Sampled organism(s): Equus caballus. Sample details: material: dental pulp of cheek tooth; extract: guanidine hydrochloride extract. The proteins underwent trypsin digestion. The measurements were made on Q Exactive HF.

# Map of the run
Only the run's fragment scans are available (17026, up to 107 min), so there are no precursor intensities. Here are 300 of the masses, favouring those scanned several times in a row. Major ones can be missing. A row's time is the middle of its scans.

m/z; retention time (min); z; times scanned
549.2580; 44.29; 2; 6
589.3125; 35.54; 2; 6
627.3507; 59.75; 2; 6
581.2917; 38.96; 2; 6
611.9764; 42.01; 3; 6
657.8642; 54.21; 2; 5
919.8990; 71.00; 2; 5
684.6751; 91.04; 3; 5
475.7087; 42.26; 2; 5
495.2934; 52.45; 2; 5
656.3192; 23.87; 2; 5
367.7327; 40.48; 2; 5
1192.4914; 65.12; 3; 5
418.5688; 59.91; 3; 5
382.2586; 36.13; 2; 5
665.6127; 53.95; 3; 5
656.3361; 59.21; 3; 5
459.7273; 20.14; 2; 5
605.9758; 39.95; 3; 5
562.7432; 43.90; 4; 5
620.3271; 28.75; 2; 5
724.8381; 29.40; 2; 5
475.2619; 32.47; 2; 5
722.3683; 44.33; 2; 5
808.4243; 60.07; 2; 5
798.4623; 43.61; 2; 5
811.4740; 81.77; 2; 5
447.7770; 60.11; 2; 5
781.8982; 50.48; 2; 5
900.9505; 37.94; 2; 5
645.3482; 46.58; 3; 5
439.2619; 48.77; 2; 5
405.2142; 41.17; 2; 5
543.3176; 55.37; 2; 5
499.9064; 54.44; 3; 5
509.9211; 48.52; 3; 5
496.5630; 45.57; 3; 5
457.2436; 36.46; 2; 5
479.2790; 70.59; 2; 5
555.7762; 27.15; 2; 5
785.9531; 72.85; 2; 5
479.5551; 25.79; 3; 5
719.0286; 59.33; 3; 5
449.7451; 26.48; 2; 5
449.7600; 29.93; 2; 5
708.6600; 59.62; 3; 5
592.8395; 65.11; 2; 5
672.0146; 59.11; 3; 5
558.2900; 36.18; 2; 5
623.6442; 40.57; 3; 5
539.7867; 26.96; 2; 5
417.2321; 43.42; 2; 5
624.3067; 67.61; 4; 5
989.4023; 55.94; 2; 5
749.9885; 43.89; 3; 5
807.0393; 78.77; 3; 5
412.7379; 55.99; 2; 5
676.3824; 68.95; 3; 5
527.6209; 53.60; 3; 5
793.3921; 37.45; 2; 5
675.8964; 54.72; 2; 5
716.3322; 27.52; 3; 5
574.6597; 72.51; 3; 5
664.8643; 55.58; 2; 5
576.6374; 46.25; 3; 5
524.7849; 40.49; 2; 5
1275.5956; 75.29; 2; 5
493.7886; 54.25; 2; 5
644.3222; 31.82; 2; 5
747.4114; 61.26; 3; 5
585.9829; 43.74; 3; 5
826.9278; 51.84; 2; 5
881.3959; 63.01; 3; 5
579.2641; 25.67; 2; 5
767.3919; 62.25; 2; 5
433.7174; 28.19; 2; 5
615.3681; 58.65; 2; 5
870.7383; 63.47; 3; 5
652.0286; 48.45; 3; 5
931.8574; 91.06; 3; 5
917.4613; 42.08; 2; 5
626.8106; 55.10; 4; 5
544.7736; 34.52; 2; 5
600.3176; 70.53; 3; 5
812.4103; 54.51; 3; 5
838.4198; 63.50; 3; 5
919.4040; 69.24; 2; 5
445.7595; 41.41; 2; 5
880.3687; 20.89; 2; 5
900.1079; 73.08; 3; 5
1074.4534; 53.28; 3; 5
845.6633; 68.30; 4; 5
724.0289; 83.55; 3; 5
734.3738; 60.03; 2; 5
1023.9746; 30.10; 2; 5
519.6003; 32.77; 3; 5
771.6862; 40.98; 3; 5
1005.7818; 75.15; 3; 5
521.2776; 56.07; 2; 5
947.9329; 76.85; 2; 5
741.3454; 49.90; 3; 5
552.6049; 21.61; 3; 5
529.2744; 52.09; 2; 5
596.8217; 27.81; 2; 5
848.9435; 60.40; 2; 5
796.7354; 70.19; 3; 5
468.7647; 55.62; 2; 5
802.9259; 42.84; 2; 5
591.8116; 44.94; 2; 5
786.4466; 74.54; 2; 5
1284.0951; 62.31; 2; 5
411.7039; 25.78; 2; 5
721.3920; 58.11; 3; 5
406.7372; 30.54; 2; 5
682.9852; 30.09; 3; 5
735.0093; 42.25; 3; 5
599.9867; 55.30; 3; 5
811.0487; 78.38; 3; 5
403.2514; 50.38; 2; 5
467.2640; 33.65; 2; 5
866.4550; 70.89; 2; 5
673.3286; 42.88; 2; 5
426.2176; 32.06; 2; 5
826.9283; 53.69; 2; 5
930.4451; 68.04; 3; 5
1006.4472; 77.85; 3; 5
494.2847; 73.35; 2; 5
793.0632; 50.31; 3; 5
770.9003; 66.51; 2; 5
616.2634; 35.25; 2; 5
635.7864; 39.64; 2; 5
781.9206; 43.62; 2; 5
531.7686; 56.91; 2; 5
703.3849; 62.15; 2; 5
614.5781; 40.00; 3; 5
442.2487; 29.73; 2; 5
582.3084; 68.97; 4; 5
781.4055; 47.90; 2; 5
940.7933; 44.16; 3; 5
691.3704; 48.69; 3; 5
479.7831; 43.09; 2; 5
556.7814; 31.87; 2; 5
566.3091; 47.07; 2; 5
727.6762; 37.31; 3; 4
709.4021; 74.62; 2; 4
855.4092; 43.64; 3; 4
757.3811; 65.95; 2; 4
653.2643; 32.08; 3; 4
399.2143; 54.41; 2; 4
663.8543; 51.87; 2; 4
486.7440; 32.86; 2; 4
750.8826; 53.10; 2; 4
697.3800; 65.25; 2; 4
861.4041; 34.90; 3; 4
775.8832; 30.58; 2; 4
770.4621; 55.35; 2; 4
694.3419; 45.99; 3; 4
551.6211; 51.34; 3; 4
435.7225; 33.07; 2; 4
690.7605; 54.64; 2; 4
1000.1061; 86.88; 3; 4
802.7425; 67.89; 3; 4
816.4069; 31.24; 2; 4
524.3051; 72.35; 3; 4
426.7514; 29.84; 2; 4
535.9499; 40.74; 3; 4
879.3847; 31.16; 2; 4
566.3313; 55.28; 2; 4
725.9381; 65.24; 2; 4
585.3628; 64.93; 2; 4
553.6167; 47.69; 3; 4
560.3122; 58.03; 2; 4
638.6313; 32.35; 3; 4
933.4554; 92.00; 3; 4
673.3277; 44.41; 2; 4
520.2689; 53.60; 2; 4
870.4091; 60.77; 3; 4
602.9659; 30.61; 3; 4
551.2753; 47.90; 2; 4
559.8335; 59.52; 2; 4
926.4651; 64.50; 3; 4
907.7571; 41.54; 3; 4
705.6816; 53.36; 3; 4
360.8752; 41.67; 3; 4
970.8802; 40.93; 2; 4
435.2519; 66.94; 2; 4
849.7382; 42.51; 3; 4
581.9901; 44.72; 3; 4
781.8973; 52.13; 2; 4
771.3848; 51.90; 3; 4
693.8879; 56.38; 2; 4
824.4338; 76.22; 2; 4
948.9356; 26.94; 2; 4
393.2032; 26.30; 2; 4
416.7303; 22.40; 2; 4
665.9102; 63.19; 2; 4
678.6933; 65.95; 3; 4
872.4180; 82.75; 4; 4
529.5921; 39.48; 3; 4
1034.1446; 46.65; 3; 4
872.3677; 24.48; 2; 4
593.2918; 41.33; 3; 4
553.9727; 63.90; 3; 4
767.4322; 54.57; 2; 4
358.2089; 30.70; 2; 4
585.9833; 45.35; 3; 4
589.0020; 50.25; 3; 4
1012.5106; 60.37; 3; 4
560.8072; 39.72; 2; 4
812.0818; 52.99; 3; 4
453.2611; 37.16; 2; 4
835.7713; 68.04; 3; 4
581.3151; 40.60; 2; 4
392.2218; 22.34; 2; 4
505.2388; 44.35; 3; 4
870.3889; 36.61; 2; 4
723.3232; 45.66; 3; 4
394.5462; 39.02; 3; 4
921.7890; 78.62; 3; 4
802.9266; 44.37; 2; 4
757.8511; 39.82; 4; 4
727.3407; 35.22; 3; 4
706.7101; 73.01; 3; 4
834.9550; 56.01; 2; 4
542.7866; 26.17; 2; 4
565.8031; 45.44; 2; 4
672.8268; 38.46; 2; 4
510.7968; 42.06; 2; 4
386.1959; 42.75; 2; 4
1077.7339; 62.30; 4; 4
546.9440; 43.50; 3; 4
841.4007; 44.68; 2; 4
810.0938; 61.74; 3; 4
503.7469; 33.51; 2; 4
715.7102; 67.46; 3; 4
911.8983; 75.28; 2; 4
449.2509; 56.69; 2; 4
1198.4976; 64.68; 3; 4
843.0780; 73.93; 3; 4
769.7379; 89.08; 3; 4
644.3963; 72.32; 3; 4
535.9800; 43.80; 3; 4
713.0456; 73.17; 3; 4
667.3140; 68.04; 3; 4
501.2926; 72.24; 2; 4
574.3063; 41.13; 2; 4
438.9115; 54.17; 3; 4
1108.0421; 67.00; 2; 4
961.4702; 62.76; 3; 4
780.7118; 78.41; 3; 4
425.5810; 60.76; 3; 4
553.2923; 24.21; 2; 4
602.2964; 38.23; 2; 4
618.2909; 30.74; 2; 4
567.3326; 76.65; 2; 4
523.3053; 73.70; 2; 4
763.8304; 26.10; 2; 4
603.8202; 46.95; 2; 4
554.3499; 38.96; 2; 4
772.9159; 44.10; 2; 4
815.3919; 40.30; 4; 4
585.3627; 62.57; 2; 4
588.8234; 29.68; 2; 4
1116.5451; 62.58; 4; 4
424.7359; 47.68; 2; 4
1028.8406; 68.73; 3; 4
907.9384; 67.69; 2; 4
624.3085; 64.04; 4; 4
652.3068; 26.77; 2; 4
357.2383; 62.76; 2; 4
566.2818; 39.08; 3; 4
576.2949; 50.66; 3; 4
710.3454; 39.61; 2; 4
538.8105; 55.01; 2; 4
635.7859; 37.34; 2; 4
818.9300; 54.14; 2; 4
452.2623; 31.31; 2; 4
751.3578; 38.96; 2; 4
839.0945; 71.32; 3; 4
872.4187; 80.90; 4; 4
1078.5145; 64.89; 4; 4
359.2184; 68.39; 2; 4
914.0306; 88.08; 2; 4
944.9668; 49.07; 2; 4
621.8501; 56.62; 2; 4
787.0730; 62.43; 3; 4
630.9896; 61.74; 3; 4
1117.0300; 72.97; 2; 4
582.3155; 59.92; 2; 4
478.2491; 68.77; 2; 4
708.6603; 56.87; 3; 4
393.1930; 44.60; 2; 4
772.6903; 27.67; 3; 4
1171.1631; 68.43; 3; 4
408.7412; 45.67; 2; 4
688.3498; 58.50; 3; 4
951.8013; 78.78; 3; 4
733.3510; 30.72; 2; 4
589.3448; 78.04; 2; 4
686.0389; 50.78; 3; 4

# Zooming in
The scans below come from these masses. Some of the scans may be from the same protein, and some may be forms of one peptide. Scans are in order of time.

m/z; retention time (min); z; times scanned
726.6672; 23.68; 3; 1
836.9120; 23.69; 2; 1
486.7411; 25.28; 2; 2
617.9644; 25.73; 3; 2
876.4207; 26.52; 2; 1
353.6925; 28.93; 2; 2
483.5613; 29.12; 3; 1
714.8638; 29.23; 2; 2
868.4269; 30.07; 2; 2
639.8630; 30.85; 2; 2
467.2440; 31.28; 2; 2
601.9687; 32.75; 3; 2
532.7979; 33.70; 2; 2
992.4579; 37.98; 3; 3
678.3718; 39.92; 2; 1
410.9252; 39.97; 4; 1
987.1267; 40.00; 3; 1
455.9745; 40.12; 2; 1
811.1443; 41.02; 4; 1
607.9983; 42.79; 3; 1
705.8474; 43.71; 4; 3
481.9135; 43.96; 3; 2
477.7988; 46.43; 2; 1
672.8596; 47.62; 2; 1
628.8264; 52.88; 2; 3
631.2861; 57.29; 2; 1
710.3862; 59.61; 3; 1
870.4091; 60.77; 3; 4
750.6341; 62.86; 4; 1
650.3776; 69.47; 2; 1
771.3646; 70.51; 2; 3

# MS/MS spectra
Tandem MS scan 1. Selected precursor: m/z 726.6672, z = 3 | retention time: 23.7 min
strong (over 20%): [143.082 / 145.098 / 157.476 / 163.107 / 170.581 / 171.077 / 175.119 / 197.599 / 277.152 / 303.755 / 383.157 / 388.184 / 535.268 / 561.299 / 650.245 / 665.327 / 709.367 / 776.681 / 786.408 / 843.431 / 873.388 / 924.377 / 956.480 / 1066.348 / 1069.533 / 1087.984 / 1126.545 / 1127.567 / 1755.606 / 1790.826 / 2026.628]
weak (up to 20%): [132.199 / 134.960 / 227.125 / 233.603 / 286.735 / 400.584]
Top hit: none found

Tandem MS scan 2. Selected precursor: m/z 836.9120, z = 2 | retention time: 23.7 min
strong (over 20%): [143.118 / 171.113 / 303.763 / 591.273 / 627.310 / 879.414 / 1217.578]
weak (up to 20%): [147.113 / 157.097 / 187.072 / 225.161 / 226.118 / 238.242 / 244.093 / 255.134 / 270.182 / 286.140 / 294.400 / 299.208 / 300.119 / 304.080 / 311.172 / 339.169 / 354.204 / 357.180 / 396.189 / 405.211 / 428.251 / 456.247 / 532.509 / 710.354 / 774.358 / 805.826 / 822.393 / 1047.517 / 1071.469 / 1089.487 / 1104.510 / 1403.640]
Top hit: no peptide assigned

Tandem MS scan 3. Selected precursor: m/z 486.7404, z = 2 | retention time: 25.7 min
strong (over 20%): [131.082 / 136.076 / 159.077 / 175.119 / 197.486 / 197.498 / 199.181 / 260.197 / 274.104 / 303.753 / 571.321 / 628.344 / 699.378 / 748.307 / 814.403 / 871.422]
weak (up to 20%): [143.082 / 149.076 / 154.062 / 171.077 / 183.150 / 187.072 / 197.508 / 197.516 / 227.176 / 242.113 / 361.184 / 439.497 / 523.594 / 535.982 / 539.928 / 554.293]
Top hit: TGDAGPLGER
Confidence: 99%
From: Collagen type V alpha 3 chain (COL5A3, A0A9L0S3F4)
Assignments: 628.344 (y6); 159.077 (b2); 571.321 (y5); 699.378 (y7); 274.104 (b3); 175.119 (y1); 131.082 (a2); 814.403 (y8); 871.422 (y9); 361.184 (y3); 187.072 (int. DA); 554.293 (y5-NH3)

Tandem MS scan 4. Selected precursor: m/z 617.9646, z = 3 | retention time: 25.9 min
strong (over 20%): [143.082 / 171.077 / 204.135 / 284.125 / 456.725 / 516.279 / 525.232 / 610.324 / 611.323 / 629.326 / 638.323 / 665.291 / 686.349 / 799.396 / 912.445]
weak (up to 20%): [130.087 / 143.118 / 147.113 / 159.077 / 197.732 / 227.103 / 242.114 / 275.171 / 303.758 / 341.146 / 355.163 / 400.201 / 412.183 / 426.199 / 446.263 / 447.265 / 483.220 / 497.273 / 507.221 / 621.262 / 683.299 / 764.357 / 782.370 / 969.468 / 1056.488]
Top hit: TGPP(ox)GP(ox)SGISGP(ox)P(ox)GP(ox)P(ox)GAAGK
Confidence: 65%
Also possible: TGP(ox)P(ox)GPSGISGP(ox)P(ox)GP(ox)P(ox)GAAGK, probability 5%
From: Collagen type I alpha 2 chain (COL1A2, F6RTI8), if the peptide is right
Assignments under the best match: 799.396 (y9); 629.326 (y7); 171.077 (int. P(ox)G); 143.082 (int. AA); 686.349 (y8); 456.725 (y10^2); 912.445 (y10); 284.125 (int. P(ox)GP(ox)); 516.279 (y6); 665.291 (b8-H2O); 204.135 (y2); 525.232 (int. PP(ox)GP(ox)SG); 969.468 (y11); 341.146 (int. GP(ox)P(ox)G); 782.370 (y9-NH3); 159.077 (b2); 400.201 (y9^2); 227.103 (int. P(ox)P(ox)); 275.171 (y3); 355.163 (int. P(ox)P(ox)GA); 683.299 (b8); 483.220 (int. P(ox)P(ox)GAAG); 130.087 (y1-NH3); 147.113 (y1); 1056.488 (y12); 426.199 (b5); 242.114 (int. P(ox)GA)

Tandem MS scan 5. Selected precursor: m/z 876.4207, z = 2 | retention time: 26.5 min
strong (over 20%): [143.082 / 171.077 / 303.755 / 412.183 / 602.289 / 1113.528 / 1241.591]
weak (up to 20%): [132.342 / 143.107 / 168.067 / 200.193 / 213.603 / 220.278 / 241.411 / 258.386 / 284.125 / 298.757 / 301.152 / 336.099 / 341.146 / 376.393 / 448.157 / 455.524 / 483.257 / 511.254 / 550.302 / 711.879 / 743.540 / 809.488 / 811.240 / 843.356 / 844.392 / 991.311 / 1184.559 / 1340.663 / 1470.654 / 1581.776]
Top hit: GP(ox)P(ox)GAVGAP(ox)GVNGAP(ox)GEAGR
Confidence: 40%
From: Collagen type I alpha 2 chain (COL1A2, F6RTI8), if the peptide is right
Assignments: 1113.528 (y12); 1241.591 (y14); 171.077 (b2); 143.082 (a2); 602.289 (y6); 412.183 (b5); 1581.776 (y18); 1340.663 (y15); 341.146 (b4); 511.254 (b6); 844.392 (y9); 284.125 (b3); 1184.559 (y13); 483.257 (a6)

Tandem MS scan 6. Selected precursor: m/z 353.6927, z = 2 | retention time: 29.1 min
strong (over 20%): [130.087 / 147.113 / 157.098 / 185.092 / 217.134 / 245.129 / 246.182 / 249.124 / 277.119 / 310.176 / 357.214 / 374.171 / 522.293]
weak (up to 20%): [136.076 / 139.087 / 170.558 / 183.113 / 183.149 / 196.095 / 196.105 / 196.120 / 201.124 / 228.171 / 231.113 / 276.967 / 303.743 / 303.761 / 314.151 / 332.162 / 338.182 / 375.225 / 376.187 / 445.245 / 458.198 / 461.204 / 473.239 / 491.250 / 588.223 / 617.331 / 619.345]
Top hit: no reliable match

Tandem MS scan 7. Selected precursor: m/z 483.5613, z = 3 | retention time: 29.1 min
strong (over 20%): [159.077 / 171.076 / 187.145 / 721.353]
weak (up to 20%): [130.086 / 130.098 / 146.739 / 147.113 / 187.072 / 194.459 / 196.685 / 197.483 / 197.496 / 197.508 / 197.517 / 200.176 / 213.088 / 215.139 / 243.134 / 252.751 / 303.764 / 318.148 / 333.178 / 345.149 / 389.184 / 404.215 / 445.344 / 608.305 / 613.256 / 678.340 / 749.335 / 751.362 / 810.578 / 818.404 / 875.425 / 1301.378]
Top hit: AGETGASGPP(ox)GFAGEK
Confidence: 40%
From: Collagen type I alpha 2 chain (COL1A2, F6RTI8), if the peptide is right
Assignments: 721.353 (y7); 147.113 (y1); 318.148 (int. P(ox)GF); 333.178 (y3); 608.305 (y6); 818.404 (y8); 404.215 (y4); 613.256 (b8-H2O); 875.425 (y9); 130.086 (y1-NH3); 389.184 (int. P(ox)GFA)

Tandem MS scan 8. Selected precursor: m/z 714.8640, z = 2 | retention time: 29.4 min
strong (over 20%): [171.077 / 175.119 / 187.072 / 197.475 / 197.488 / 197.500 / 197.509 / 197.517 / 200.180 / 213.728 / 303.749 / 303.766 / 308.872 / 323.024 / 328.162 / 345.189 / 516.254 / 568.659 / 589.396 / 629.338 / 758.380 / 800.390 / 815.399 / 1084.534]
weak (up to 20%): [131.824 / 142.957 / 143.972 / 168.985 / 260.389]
Top hit: GETGLRGEIGNP(ox)GR
Confidence: 75%
From: Collagen type I alpha 2 chain (COL1A2, F6RTI8), if the peptide is right
Assignments: 328.162 (y3-NH3); 1084.534 (b11); 175.119 (y1); 815.399 (y8); 345.189 (y3); 800.390 (b8); 629.338 (y6); 171.077 (int. P(ox)G); 758.380 (y7); 187.072 (b2); 516.254 (y5)

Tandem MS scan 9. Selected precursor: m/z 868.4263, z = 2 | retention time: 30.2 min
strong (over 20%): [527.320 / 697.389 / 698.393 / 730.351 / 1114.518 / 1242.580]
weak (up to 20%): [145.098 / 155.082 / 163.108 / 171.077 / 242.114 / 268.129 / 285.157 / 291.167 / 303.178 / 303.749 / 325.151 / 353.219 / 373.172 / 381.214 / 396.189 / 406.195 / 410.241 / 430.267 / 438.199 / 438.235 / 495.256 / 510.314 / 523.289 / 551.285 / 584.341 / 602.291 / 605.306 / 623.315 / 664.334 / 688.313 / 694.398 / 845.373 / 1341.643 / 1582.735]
Top hit: GPP(ox)GAVGAP(ox)GVNGAP(ox)GEAGR
Confidence: 35%
From: Collagen type I alpha 2 chain (COL1A2, F6RTI8), if the peptide is right
Assignments: 730.351 (y8); 155.082 (b2); 268.129 (b3); 396.189 (b5); 495.256 (b6); 325.151 (b4); 602.291 (y6); 605.306 (b8-H2O); 623.315 (b8); 303.178 (y3)

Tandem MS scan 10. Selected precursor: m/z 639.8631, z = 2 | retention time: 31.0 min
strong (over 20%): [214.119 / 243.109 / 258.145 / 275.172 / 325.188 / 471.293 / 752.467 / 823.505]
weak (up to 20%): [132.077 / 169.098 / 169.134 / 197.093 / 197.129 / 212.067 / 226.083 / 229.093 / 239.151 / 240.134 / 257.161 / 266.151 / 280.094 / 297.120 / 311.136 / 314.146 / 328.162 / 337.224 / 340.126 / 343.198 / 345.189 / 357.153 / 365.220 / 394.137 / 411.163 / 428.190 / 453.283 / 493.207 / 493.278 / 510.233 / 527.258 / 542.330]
Top hit: VNNQALPAPVQK
Confidence: 98%
From: a variant or close relative of Immunoglobulin heavy constant mu (IGHM, A0A5F5PLA4)
Assignments: 471.293 (y4); 214.119 (b2); 325.188 (int. PVQ); 243.109 (int. NQ); 258.145 (y2-NH3); 752.467 (y7); 275.172 (y2); 823.505 (y8); 169.098 (int. PA); 314.146 (int. NQA); 365.220 (int. PAPV); 257.161 (y2-H2O); 428.190 (int. NNQA); 542.330 (y5); 328.162 (b3); 197.129 (int. PV); 311.136 (b3-NH3); 493.278 (int. PAPVQ); 169.134 (int. PV-CO); 229.093 (int. NN); 357.153 (int. NNQ); 197.093 (b2-NH3); 266.151 (int. PAP); 453.283 (y4-H2O); 510.233 (b5-NH3); 527.258 (b5)

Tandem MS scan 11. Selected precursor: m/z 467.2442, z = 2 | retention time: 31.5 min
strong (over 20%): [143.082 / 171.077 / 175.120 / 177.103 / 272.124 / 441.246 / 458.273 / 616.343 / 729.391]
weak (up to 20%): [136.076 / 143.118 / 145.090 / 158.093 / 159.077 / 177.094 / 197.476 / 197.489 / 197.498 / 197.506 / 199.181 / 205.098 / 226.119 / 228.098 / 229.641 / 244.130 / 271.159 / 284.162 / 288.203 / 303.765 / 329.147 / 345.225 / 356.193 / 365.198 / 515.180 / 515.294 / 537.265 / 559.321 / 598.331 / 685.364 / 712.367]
Top hit: GFP(ox)GTP(ox)GLR
Confidence: 90%
From: Collagen type IV alpha 1 chain (COL4A1, A0A9L0SYP8)
Assignments: 458.273 (y4); 177.103 (a2); 729.391 (y7); 171.077 (int. P(ox)G); 616.343 (y6); 143.082 (int. P(ox)G-CO); 175.120 (y1); 441.246 (y4-NH3); 272.124 (int. P(ox)GT); 559.321 (y5); 598.331 (y6-H2O); 345.225 (y3); 271.159 (y5-H2O^2); 205.098 (b2); 229.641 (y4^2); 365.198 (y7^2); 288.203 (y2); 356.193 (y7-H2O^2); 158.093 (y1-NH3); 284.162 (int. P(ox)GL); 712.367 (y7-NH3); 329.147 (int. GTP(ox)G); 159.077 (int. GT)

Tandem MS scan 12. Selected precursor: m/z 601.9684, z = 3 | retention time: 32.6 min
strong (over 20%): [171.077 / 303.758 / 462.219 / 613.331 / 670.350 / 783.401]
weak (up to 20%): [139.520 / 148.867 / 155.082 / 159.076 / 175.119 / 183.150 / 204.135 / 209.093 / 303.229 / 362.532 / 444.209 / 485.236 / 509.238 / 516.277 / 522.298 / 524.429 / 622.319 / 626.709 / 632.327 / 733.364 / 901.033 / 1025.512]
Top hit: TGPP(ox)GPSGISGPP(ox)GPP(ox)GAAGK
Confidence: 30%
From: Collagen type I alpha 2 chain (COL1A2, F6RTI8), if the peptide is right
Assignments: 783.401 (y9); 613.331 (y7); 670.350 (y8); 159.076 (b2); 516.277 (y6); 509.238 (int. PP(ox)GPSG); 632.327 (y15-H2O^2); 204.135 (y2)

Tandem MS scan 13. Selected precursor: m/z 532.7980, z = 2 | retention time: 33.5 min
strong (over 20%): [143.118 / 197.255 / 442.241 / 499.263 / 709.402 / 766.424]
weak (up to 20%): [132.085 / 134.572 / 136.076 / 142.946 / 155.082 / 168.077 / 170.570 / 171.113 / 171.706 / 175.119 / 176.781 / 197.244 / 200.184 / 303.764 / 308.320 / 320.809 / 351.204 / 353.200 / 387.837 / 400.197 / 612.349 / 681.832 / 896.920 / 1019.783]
Top hit: GLQGPLGPP(ox)GR
Confidence: 70%
From: Collagen type V alpha 3 chain (COL5A3, A0A9L0S3F4), if the peptide is right
Assignments: 766.424 (y8); 499.263 (y5); 143.118 (a2); 709.402 (y7); 442.241 (y4); 612.349 (y6); 155.082 (int. GP); 175.119 (y1); 171.113 (b2)

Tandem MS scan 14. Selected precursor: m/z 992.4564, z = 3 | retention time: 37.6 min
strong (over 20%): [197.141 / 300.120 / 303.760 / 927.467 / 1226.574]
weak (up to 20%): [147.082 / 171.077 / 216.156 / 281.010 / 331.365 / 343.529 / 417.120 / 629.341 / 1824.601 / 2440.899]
Top hit: GPP(ox)GASGAP(ox)GPQGFQGPAGEP(ox)GEP(ox)GQTGPAGAR
Confidence: 15%
Also possible: GP(ox)P(ox)GASGAPGPQGFQGPAGEP(ox)GEP(ox)GQTGPAGAR, probability 10%; GP(ox)PGASGAP(ox)GPQGFQGPAGEP(ox)GEP(ox)GQTGPAGAR, probability 10%
From: Collagen type I alpha 2 chain (COL1A2, F6RTI8), if the peptide is right
Assignments under the best match: 1226.574 (y13); 927.467 (y10); 300.120 (int. GEP(ox)); 171.077 (int. P(ox)G); 629.341 (y7)

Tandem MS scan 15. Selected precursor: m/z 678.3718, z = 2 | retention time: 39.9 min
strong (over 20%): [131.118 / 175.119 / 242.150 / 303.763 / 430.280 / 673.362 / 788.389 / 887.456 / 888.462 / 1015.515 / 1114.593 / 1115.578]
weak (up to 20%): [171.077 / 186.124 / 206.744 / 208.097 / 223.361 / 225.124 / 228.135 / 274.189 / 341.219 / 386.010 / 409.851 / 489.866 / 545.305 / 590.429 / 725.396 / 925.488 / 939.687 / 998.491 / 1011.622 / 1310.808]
Top hit: IQVQVDQDGVVR
Confidence: 99%
From: Ig-like domain-containing protein (LOC100061707, A0A3Q2GX00)
Assignments: 242.150 (b2); 1114.593 (y10); 430.280 (y4); 673.362 (y6); 1015.515 (y9); 788.389 (y7); 175.119 (y1); 888.462 (y8 M+1); 887.456 (y8); 225.124 (b2-NH3); 341.219 (b3); 998.491 (y9-NH3); 228.135 (int. QV); 545.305 (y5); 274.189 (y2)

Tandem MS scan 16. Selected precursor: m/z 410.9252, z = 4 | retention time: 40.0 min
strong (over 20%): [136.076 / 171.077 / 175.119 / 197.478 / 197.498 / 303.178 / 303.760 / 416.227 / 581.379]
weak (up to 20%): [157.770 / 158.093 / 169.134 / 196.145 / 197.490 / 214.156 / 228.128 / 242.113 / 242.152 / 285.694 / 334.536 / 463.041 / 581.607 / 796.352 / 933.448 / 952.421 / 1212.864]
Top hit: unidentified

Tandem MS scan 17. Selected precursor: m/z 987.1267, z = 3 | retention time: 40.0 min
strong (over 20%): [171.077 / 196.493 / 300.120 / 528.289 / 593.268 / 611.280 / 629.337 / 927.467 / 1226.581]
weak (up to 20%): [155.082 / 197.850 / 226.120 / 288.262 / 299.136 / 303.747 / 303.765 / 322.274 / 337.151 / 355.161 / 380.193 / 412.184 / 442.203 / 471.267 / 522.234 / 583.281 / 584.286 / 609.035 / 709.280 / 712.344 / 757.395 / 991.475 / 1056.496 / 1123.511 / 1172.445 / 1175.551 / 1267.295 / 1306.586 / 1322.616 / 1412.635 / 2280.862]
Top hit: not identified

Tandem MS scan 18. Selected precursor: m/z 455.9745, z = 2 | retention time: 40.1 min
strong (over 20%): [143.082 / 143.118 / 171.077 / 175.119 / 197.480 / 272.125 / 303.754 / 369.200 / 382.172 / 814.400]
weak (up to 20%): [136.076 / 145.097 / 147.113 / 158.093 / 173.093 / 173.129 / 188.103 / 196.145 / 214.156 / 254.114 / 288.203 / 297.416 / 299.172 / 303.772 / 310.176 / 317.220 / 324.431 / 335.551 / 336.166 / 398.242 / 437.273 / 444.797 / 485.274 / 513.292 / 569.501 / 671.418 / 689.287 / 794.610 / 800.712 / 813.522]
Top hit: not identified

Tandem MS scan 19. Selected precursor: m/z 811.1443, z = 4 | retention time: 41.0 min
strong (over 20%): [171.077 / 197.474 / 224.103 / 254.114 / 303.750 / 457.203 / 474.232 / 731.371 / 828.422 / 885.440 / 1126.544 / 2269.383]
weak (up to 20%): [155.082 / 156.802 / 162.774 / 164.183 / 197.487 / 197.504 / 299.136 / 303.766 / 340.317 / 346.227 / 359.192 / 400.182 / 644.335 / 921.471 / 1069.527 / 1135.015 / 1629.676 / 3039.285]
Top hit: GPSGPP(ox)GPDGNKGEP(ox)GVLGAP(ox)GTAGPSGPSGLP(ox)GER
Confidence: 25%
From: Collagen type I alpha 2 chain (COL1A2, F6RTI8), if the peptide is right
Assignments: 828.422 (y8); 474.232 (y4); 885.440 (y9); 1126.544 (y12); 171.077 (int. P(ox)G); 457.203 (y4-NH3); 224.103 (b3-H2O); 731.371 (y7); 400.182 (int. P(ox)GTAG); 299.136 (b4); 155.082 (b2); 1069.527 (y11); 644.335 (y6)

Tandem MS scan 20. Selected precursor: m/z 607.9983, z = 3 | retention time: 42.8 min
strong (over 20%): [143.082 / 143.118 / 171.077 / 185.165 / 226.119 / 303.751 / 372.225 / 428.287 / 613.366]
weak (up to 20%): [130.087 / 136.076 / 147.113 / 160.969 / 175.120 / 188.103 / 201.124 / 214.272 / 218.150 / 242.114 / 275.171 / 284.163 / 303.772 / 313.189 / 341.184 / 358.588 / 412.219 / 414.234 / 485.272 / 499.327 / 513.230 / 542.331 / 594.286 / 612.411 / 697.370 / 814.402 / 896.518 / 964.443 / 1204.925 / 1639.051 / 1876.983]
Top hit: GLP(ox)GTP(ox)GAVGSP(ox)GIAGIPQK
Confidence: 35%
From: Collagen type IV alpha 2 chain (COL4A2, F6Q0M8), if the peptide is right
Assignments: 372.225 (y3); 143.118 (a2); 613.366 (y6); 242.114 (int. P(ox)GA); 513.230 (int. P(ox)GTP(ox)GA); 594.286 (b7-H2O); 341.184 (b4); 412.219 (int. P(ox)GIAG); 147.113 (y1); 542.331 (y5); 275.171 (y2); 313.189 (a4); 896.518 (y9); 284.163 (b3); 130.087 (y1-NH3)

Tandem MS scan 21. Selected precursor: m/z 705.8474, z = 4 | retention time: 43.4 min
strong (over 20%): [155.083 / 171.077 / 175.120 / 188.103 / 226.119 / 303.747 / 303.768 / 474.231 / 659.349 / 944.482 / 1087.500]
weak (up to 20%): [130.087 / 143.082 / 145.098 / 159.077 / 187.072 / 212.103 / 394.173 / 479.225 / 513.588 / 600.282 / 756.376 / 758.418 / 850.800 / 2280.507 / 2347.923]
Top hit: GEQGPAGPP(ox)GFQGLP(ox)GPAGTAGEVGKP(ox)GER
Confidence: 30%
From: Collagen type I alpha 2 chain (COL1A2, F6RTI8), if the peptide is right
Assignments: 474.231 (y4); 944.482 (y9); 659.349 (y6); 226.119 (int. GPA); 175.120 (y1); 187.072 (b2); 758.418 (y7); 756.376 (y16^2); 600.282 (int. PP(ox)GFQG); 159.077 (a2)

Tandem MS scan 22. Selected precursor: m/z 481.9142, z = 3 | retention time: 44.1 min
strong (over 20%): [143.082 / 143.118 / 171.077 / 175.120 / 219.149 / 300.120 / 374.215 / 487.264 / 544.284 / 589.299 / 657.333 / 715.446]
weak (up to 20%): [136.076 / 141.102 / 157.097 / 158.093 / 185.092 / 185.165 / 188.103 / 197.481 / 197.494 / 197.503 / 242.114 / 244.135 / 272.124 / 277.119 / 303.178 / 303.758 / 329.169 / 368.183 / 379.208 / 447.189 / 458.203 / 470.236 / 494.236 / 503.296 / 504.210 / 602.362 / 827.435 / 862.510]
Top hit: GLP(ox)GEFGLP(ox)GP(ox)AGAR
Confidence: 65%
From: Collagen type I alpha 2 chain (COL1A2, F6RTI8), if the peptide is right
Assignments: 657.333 (y7); 487.264 (y5); 171.077 (int. P(ox)G); 143.118 (a2); 544.284 (y6); 143.082 (int. P(ox)G-CO); 300.120 (int. P(ox)GE); 175.120 (y1); 374.215 (y4); 303.178 (y3); 504.210 (int. P(ox)GEFG); 244.135 (y5^2); 158.093 (y1-NH3); 157.097 (int. P(ox)A-CO); 447.189 (int. P(ox)GEF); 827.435 (y9); 277.119 (int. EF); 470.236 (y5-NH3); 329.169 (y7^2); 185.092 (int. P(ox)A); 242.114 (int. GP(ox)A)

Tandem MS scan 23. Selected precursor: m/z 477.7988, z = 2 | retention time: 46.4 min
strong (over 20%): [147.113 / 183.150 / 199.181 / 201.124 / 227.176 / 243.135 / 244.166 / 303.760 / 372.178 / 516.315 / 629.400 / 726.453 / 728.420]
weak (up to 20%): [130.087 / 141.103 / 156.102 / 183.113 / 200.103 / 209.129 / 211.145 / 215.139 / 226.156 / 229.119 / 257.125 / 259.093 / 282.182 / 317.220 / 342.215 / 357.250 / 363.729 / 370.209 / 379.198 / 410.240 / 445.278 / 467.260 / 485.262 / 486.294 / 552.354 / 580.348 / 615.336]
Top hit: IIIEELPK
Confidence: 99%
From: Collagen triple helix repeat containing 1 (CTHRC1, A0A9L0RUN0)
Assignments: 244.166 (y2); 199.181 (a2); 372.178 (int. IEE); 728.420 (y6); 147.113 (y1); 227.176 (b2); 226.156 (y2-H2O); 130.087 (y1-NH3); 615.336 (y5); 357.250 (y3); 485.262 (int. IIEE); 486.294 (y4)

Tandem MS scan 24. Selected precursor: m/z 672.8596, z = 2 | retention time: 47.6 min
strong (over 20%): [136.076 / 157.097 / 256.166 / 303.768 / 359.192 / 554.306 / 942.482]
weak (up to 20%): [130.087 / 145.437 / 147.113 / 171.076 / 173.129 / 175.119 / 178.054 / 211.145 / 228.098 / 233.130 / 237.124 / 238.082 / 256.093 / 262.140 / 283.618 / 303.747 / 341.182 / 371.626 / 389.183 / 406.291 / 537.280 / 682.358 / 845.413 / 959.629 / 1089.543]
Top hit: GVVFPYQPPQGR
Confidence: 99%
From: Hyaluronan and proteoglycan link protein 3 (HAPLN3, A0A5F5PRS6)
Assignments: 942.482 (y8); 554.306 (y5); 136.076 (Y immonium); 256.166 (b3); 157.097 (b2); 537.280 (y5-NH3); 175.119 (y1); 1089.543 (y9); 389.183 (int. PYQ); 682.358 (y6)

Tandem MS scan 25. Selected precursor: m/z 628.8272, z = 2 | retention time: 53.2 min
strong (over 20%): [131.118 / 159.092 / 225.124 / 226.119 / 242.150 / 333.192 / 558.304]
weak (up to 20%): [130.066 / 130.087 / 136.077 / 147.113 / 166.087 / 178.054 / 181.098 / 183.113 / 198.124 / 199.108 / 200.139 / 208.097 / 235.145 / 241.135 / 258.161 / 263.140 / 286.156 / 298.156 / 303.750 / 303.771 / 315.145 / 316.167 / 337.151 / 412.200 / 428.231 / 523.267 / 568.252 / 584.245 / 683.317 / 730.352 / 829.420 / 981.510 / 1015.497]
Top hit: IQWVGDPQWK
Confidence: 99%
From: Myelin protein P0 (MPZ, Q6WEB5)
Assignments: 558.304 (y4); 242.150 (b2); 333.192 (y2); 226.119 (int. PQ); 159.092 (W immonium); 225.124 (b2-NH3); 730.352 (y6); 412.200 (int. PQW); 1015.497 (y8); 258.161 (int. WV-CO); 147.113 (y1); 829.420 (y7); 428.231 (b3); 130.087 (y1-NH3); 198.124 (int. PQ-CO); 316.167 (y2-NH3); 286.156 (int. WV); 315.145 (int. QW)

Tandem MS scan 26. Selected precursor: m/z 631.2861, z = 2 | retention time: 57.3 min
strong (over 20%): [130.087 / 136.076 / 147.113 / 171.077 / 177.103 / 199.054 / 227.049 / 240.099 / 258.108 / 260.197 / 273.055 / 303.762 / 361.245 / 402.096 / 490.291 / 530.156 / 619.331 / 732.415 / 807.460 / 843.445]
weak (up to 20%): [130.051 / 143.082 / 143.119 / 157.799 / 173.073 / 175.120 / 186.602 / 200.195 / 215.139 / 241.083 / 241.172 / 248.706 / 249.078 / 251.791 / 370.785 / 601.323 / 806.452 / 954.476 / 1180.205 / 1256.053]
Top hit: C(pyrocam)EEQLEETIK
Confidence: 75%
From: MacroH2A.2 histone (MACROH2A2, F7E3F2), if the peptide is right
Assignments: 147.113 (y1); 273.055 (b2); 619.331 (y5); 732.415 (y6); 402.096 (b3); 490.291 (y4); 361.245 (y3); 240.099 (int. EQ-H2O); 260.197 (y2); 130.087 (y1-NH3); 530.156 (b4); 258.108 (int. EQ); 843.445 (y7-NH3); 601.323 (y5-H2O); 215.139 (int. TI)

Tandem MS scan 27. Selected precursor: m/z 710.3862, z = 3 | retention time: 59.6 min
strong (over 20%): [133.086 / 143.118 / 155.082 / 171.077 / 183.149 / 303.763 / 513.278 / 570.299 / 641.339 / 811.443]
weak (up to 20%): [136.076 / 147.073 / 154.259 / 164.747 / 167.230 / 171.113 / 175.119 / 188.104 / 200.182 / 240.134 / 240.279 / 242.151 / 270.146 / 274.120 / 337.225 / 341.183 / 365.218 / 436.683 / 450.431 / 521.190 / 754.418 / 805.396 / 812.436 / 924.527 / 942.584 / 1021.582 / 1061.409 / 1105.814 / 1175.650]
Top hit: GLP(ox)GVAGSLGEPGPLGIAGPP(ox)GAR
Confidence: 35%
From: Collagen type I alpha 2 chain (COL1A2, F6RTI8), if the peptide is right
Assignments: 641.339 (y7); 570.299 (y6); 811.443 (y9); 513.278 (y5); 143.118 (a2); 171.077 (int. P(ox)G); 155.082 (int. PG); 270.146 (int. P(ox)GV); 171.113 (b2); 1175.650 (y13); 754.418 (y8); 175.119 (y1); 341.183 (b4); 1021.582 (y11); 242.151 (int. GIA); 924.527 (y10); 365.218 (int. PGPL)

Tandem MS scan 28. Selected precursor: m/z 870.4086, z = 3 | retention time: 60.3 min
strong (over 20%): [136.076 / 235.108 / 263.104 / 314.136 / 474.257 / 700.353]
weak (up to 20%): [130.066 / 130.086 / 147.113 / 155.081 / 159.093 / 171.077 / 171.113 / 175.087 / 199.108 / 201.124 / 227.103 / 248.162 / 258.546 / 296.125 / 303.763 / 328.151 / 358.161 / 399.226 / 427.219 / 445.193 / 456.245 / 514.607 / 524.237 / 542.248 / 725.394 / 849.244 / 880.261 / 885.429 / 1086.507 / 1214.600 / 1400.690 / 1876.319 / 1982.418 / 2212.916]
Top hit: DFYPTDIDIEWKSNGQPEPETK
Confidence: 90%
From: a variant or close relative of Immunoglobulin heavy constant mu (IGHM, A0A5F5PLA4)
Assignments: 136.076 (Y immonium); 235.108 (a2); 474.257 (y4); 700.353 (y6); 263.104 (b2); 314.136 (int. PTD); 248.162 (y2); 542.248 (int. PTDID); 227.103 (int. PE); 199.108 (int. PT); 1086.507 (y10); 1214.600 (y11); 171.113 (int. PT-CO); 1400.690 (y12); 296.125 (int. PTD-H2O); 130.086 (y1-NH3); 147.113 (y1); 358.161 (int. DIE); 328.151 (int. PET); 427.219 (int. PTDI); 159.093 (W immonium); 456.245 (y4-H2O); 885.429 (y8); 445.193 (int. TDID)

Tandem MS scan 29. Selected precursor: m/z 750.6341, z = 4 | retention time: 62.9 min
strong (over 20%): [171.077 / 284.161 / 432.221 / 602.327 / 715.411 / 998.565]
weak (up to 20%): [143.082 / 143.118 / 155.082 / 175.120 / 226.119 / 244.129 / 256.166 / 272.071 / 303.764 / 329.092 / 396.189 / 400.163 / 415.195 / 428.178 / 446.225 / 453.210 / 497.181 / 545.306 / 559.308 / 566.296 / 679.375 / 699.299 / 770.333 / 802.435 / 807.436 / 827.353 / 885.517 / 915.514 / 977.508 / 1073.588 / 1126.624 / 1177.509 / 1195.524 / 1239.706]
Top hit: GPSGEP(ox)GTAGPP(ox)GTP(ox)GPQGLLGAP(ox)GILGLP(ox)GSR
Confidence: 35%
From: Collagen type I alpha 2 chain (COL1A2, F6RTI8), if the peptide is right
Assignments: 602.327 (y6); 432.221 (y4); 715.411 (y7); 998.565 (y10); 171.077 (int. P(ox)G); 284.161 (int. P(ox)GI); 415.195 (y4-NH3); 1126.624 (y12); 827.353 (b10); 566.296 (int. P(ox)GPQGL); 1195.524 (b14); 143.082 (int. P(ox)G-CO); 885.517 (y9); 545.306 (y5); 428.178 (b5); 175.120 (y1); 770.333 (b9); 226.119 (int. PQ); 396.189 (int. P(ox)GPQ); 155.082 (b2); 1239.706 (y13); 1177.509 (b14-H2O); 699.299 (b8); 453.210 (int. P(ox)GPQG)

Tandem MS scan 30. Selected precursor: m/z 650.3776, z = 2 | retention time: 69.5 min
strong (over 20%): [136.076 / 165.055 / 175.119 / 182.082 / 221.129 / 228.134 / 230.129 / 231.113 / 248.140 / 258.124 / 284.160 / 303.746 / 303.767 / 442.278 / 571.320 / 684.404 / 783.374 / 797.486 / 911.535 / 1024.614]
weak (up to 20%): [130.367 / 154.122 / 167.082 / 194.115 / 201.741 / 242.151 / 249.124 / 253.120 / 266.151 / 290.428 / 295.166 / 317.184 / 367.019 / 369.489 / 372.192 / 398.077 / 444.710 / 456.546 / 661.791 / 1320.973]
Top hit: QFLNLLEPLGR
Confidence: 99%
From: Spectrin beta chain (SPTB, A0A3Q2HTV6)
Assignments: 442.278 (y4); 684.404 (y6); 911.535 (y8); 571.320 (y5); 175.119 (y1); 248.140 (a2); 1024.614 (y9); 797.486 (y7); 228.134 (int. LN); 258.124 (b2-H2O); 372.192 (b3-NH3)

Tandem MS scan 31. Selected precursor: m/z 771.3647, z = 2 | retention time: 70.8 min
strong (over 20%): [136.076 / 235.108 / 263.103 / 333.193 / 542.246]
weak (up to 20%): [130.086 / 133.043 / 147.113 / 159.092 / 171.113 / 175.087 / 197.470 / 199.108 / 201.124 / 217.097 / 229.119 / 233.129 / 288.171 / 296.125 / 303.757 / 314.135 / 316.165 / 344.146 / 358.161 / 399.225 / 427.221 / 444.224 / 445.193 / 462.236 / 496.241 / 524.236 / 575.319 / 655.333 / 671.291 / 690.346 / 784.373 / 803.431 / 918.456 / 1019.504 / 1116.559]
Compared with scan 28, this peptide measures about 1067.49 Da lighter. The peaks in common include that scan's b2 and y1. Shifted by that mass: that scan's y12 to 333.193 (y2 here).
Top hit: DFYPTDIDIEWK
Confidence: 99%
From: Immunoglobulin heavy constant mu (IGHM, A0A5F5PLA4)
Assignments: 136.076 (Y immonium); 235.108 (a2); 263.103 (b2); 542.246 (int. PTDID); 333.193 (y2); 314.135 (int. PTD); 1116.559 (y9); 918.456 (y7); 575.319 (y4); 1019.504 (y8); 171.113 (int. PT-CO); 690.346 (y5); 159.092 (W immonium); 462.236 (y3); 444.224 (y3-H2O); 199.108 (int. PT); 427.221 (int. PTDI); 803.431 (y6); 147.113 (y1); 344.146 (int. DID); 296.125 (int. PTD-H2O); 229.119 (int. DI); 655.333 (int. PTDIDI); 445.193 (int. TDID); 130.086 (y1-NH3); 358.161 (int. DIE); 316.165 (y2-NH3); 201.124 (int. DI-CO)

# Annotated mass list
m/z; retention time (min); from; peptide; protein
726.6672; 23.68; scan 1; unknown; -
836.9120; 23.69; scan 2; unknown; -
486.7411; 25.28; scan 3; TGDAGPLGER; COL5A3
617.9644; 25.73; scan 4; TGPP(ox)GP(ox)SGISGP(ox)P(ox)GP(ox)P(ox)GAAGK (uncertain); COL1A2, if the peptide is right
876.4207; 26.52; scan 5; GP(ox)P(ox)GAVGAP(ox)GVNGAP(ox)GEAGR (only a guess); COL1A2, if the peptide is right
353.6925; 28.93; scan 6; unknown; -
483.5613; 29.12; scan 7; AGETGASGPP(ox)GFAGEK (only a guess); COL1A2, if the peptide is right
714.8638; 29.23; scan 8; GETGLRGEIGNP(ox)GR (uncertain); COL1A2, if the peptide is right
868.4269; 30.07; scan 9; GPP(ox)GAVGAP(ox)GVNGAP(ox)GEAGR (only a guess); COL1A2, if the peptide is right
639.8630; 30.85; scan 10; VNNQALPAPVQK; a variant or close relative of IGHM
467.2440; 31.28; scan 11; GFP(ox)GTP(ox)GLR; COL4A1
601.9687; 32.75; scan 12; TGPP(ox)GPSGISGPP(ox)GPP(ox)GAAGK (only a guess); COL1A2, if the peptide is right
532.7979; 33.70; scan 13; GLQGPLGPP(ox)GR (uncertain); COL5A3, if the peptide is right
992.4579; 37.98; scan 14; GPP(ox)GASGAP(ox)GPQGFQGPAGEP(ox)GEP(ox)GQTGPAGAR (only a guess); COL1A2, if the peptide is right
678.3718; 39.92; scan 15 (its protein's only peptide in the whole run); IQVQVDQDGVVR; Ig-like domain-containing protein (A0A3Q2GX00) (rests on one peptide)
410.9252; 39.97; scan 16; unknown; -
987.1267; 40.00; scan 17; unknown; -
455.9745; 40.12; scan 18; unknown; -
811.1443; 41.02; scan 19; GPSGPP(ox)GPDGNKGEP(ox)GVLGAP(ox)GTAGPSGPSGLP(ox)GER (only a guess); COL1A2, if the peptide is right
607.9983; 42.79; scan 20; GLP(ox)GTP(ox)GAVGSP(ox)GIAGIPQK (only a guess); COL4A2, if the peptide is right
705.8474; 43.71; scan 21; GEQGPAGPP(ox)GFQGLP(ox)GPAGTAGEVGKP(ox)GER (only a guess); COL1A2, if the peptide is right
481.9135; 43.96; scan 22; GLP(ox)GEFGLP(ox)GP(ox)AGAR (uncertain); COL1A2, if the peptide is right
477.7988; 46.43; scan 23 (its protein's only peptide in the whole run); IIIEELPK; CTHRC1 (rests on one peptide)
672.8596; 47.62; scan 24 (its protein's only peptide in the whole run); GVVFPYQPPQGR; HAPLN3 (rests on one peptide)
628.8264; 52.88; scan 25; IQWVGDPQWK; MPZ
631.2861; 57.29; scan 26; C(pyrocam)EEQLEETIK (uncertain); MACROH2A2, if the peptide is right
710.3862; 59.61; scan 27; GLP(ox)GVAGSLGEPGPLGIAGPP(ox)GAR (only a guess); COL1A2, if the peptide is right
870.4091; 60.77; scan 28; DFYPTDIDIEWKSNGQPEPETK; a variant or close relative of IGHM
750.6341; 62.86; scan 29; GPSGEP(ox)GTAGPP(ox)GTP(ox)GPQGLLGAP(ox)GILGLP(ox)GSR (only a guess); COL1A2, if the peptide is right
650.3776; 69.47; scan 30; QFLNLLEPLGR; SPTB
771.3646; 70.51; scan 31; DFYPTDIDIEWK; IGHM

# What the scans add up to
- Scans 10, 28 and 31: 3 peptides of Immunoglobulin heavy constant mu (IGHM, A0A5F5PLA4) or of its close relatives.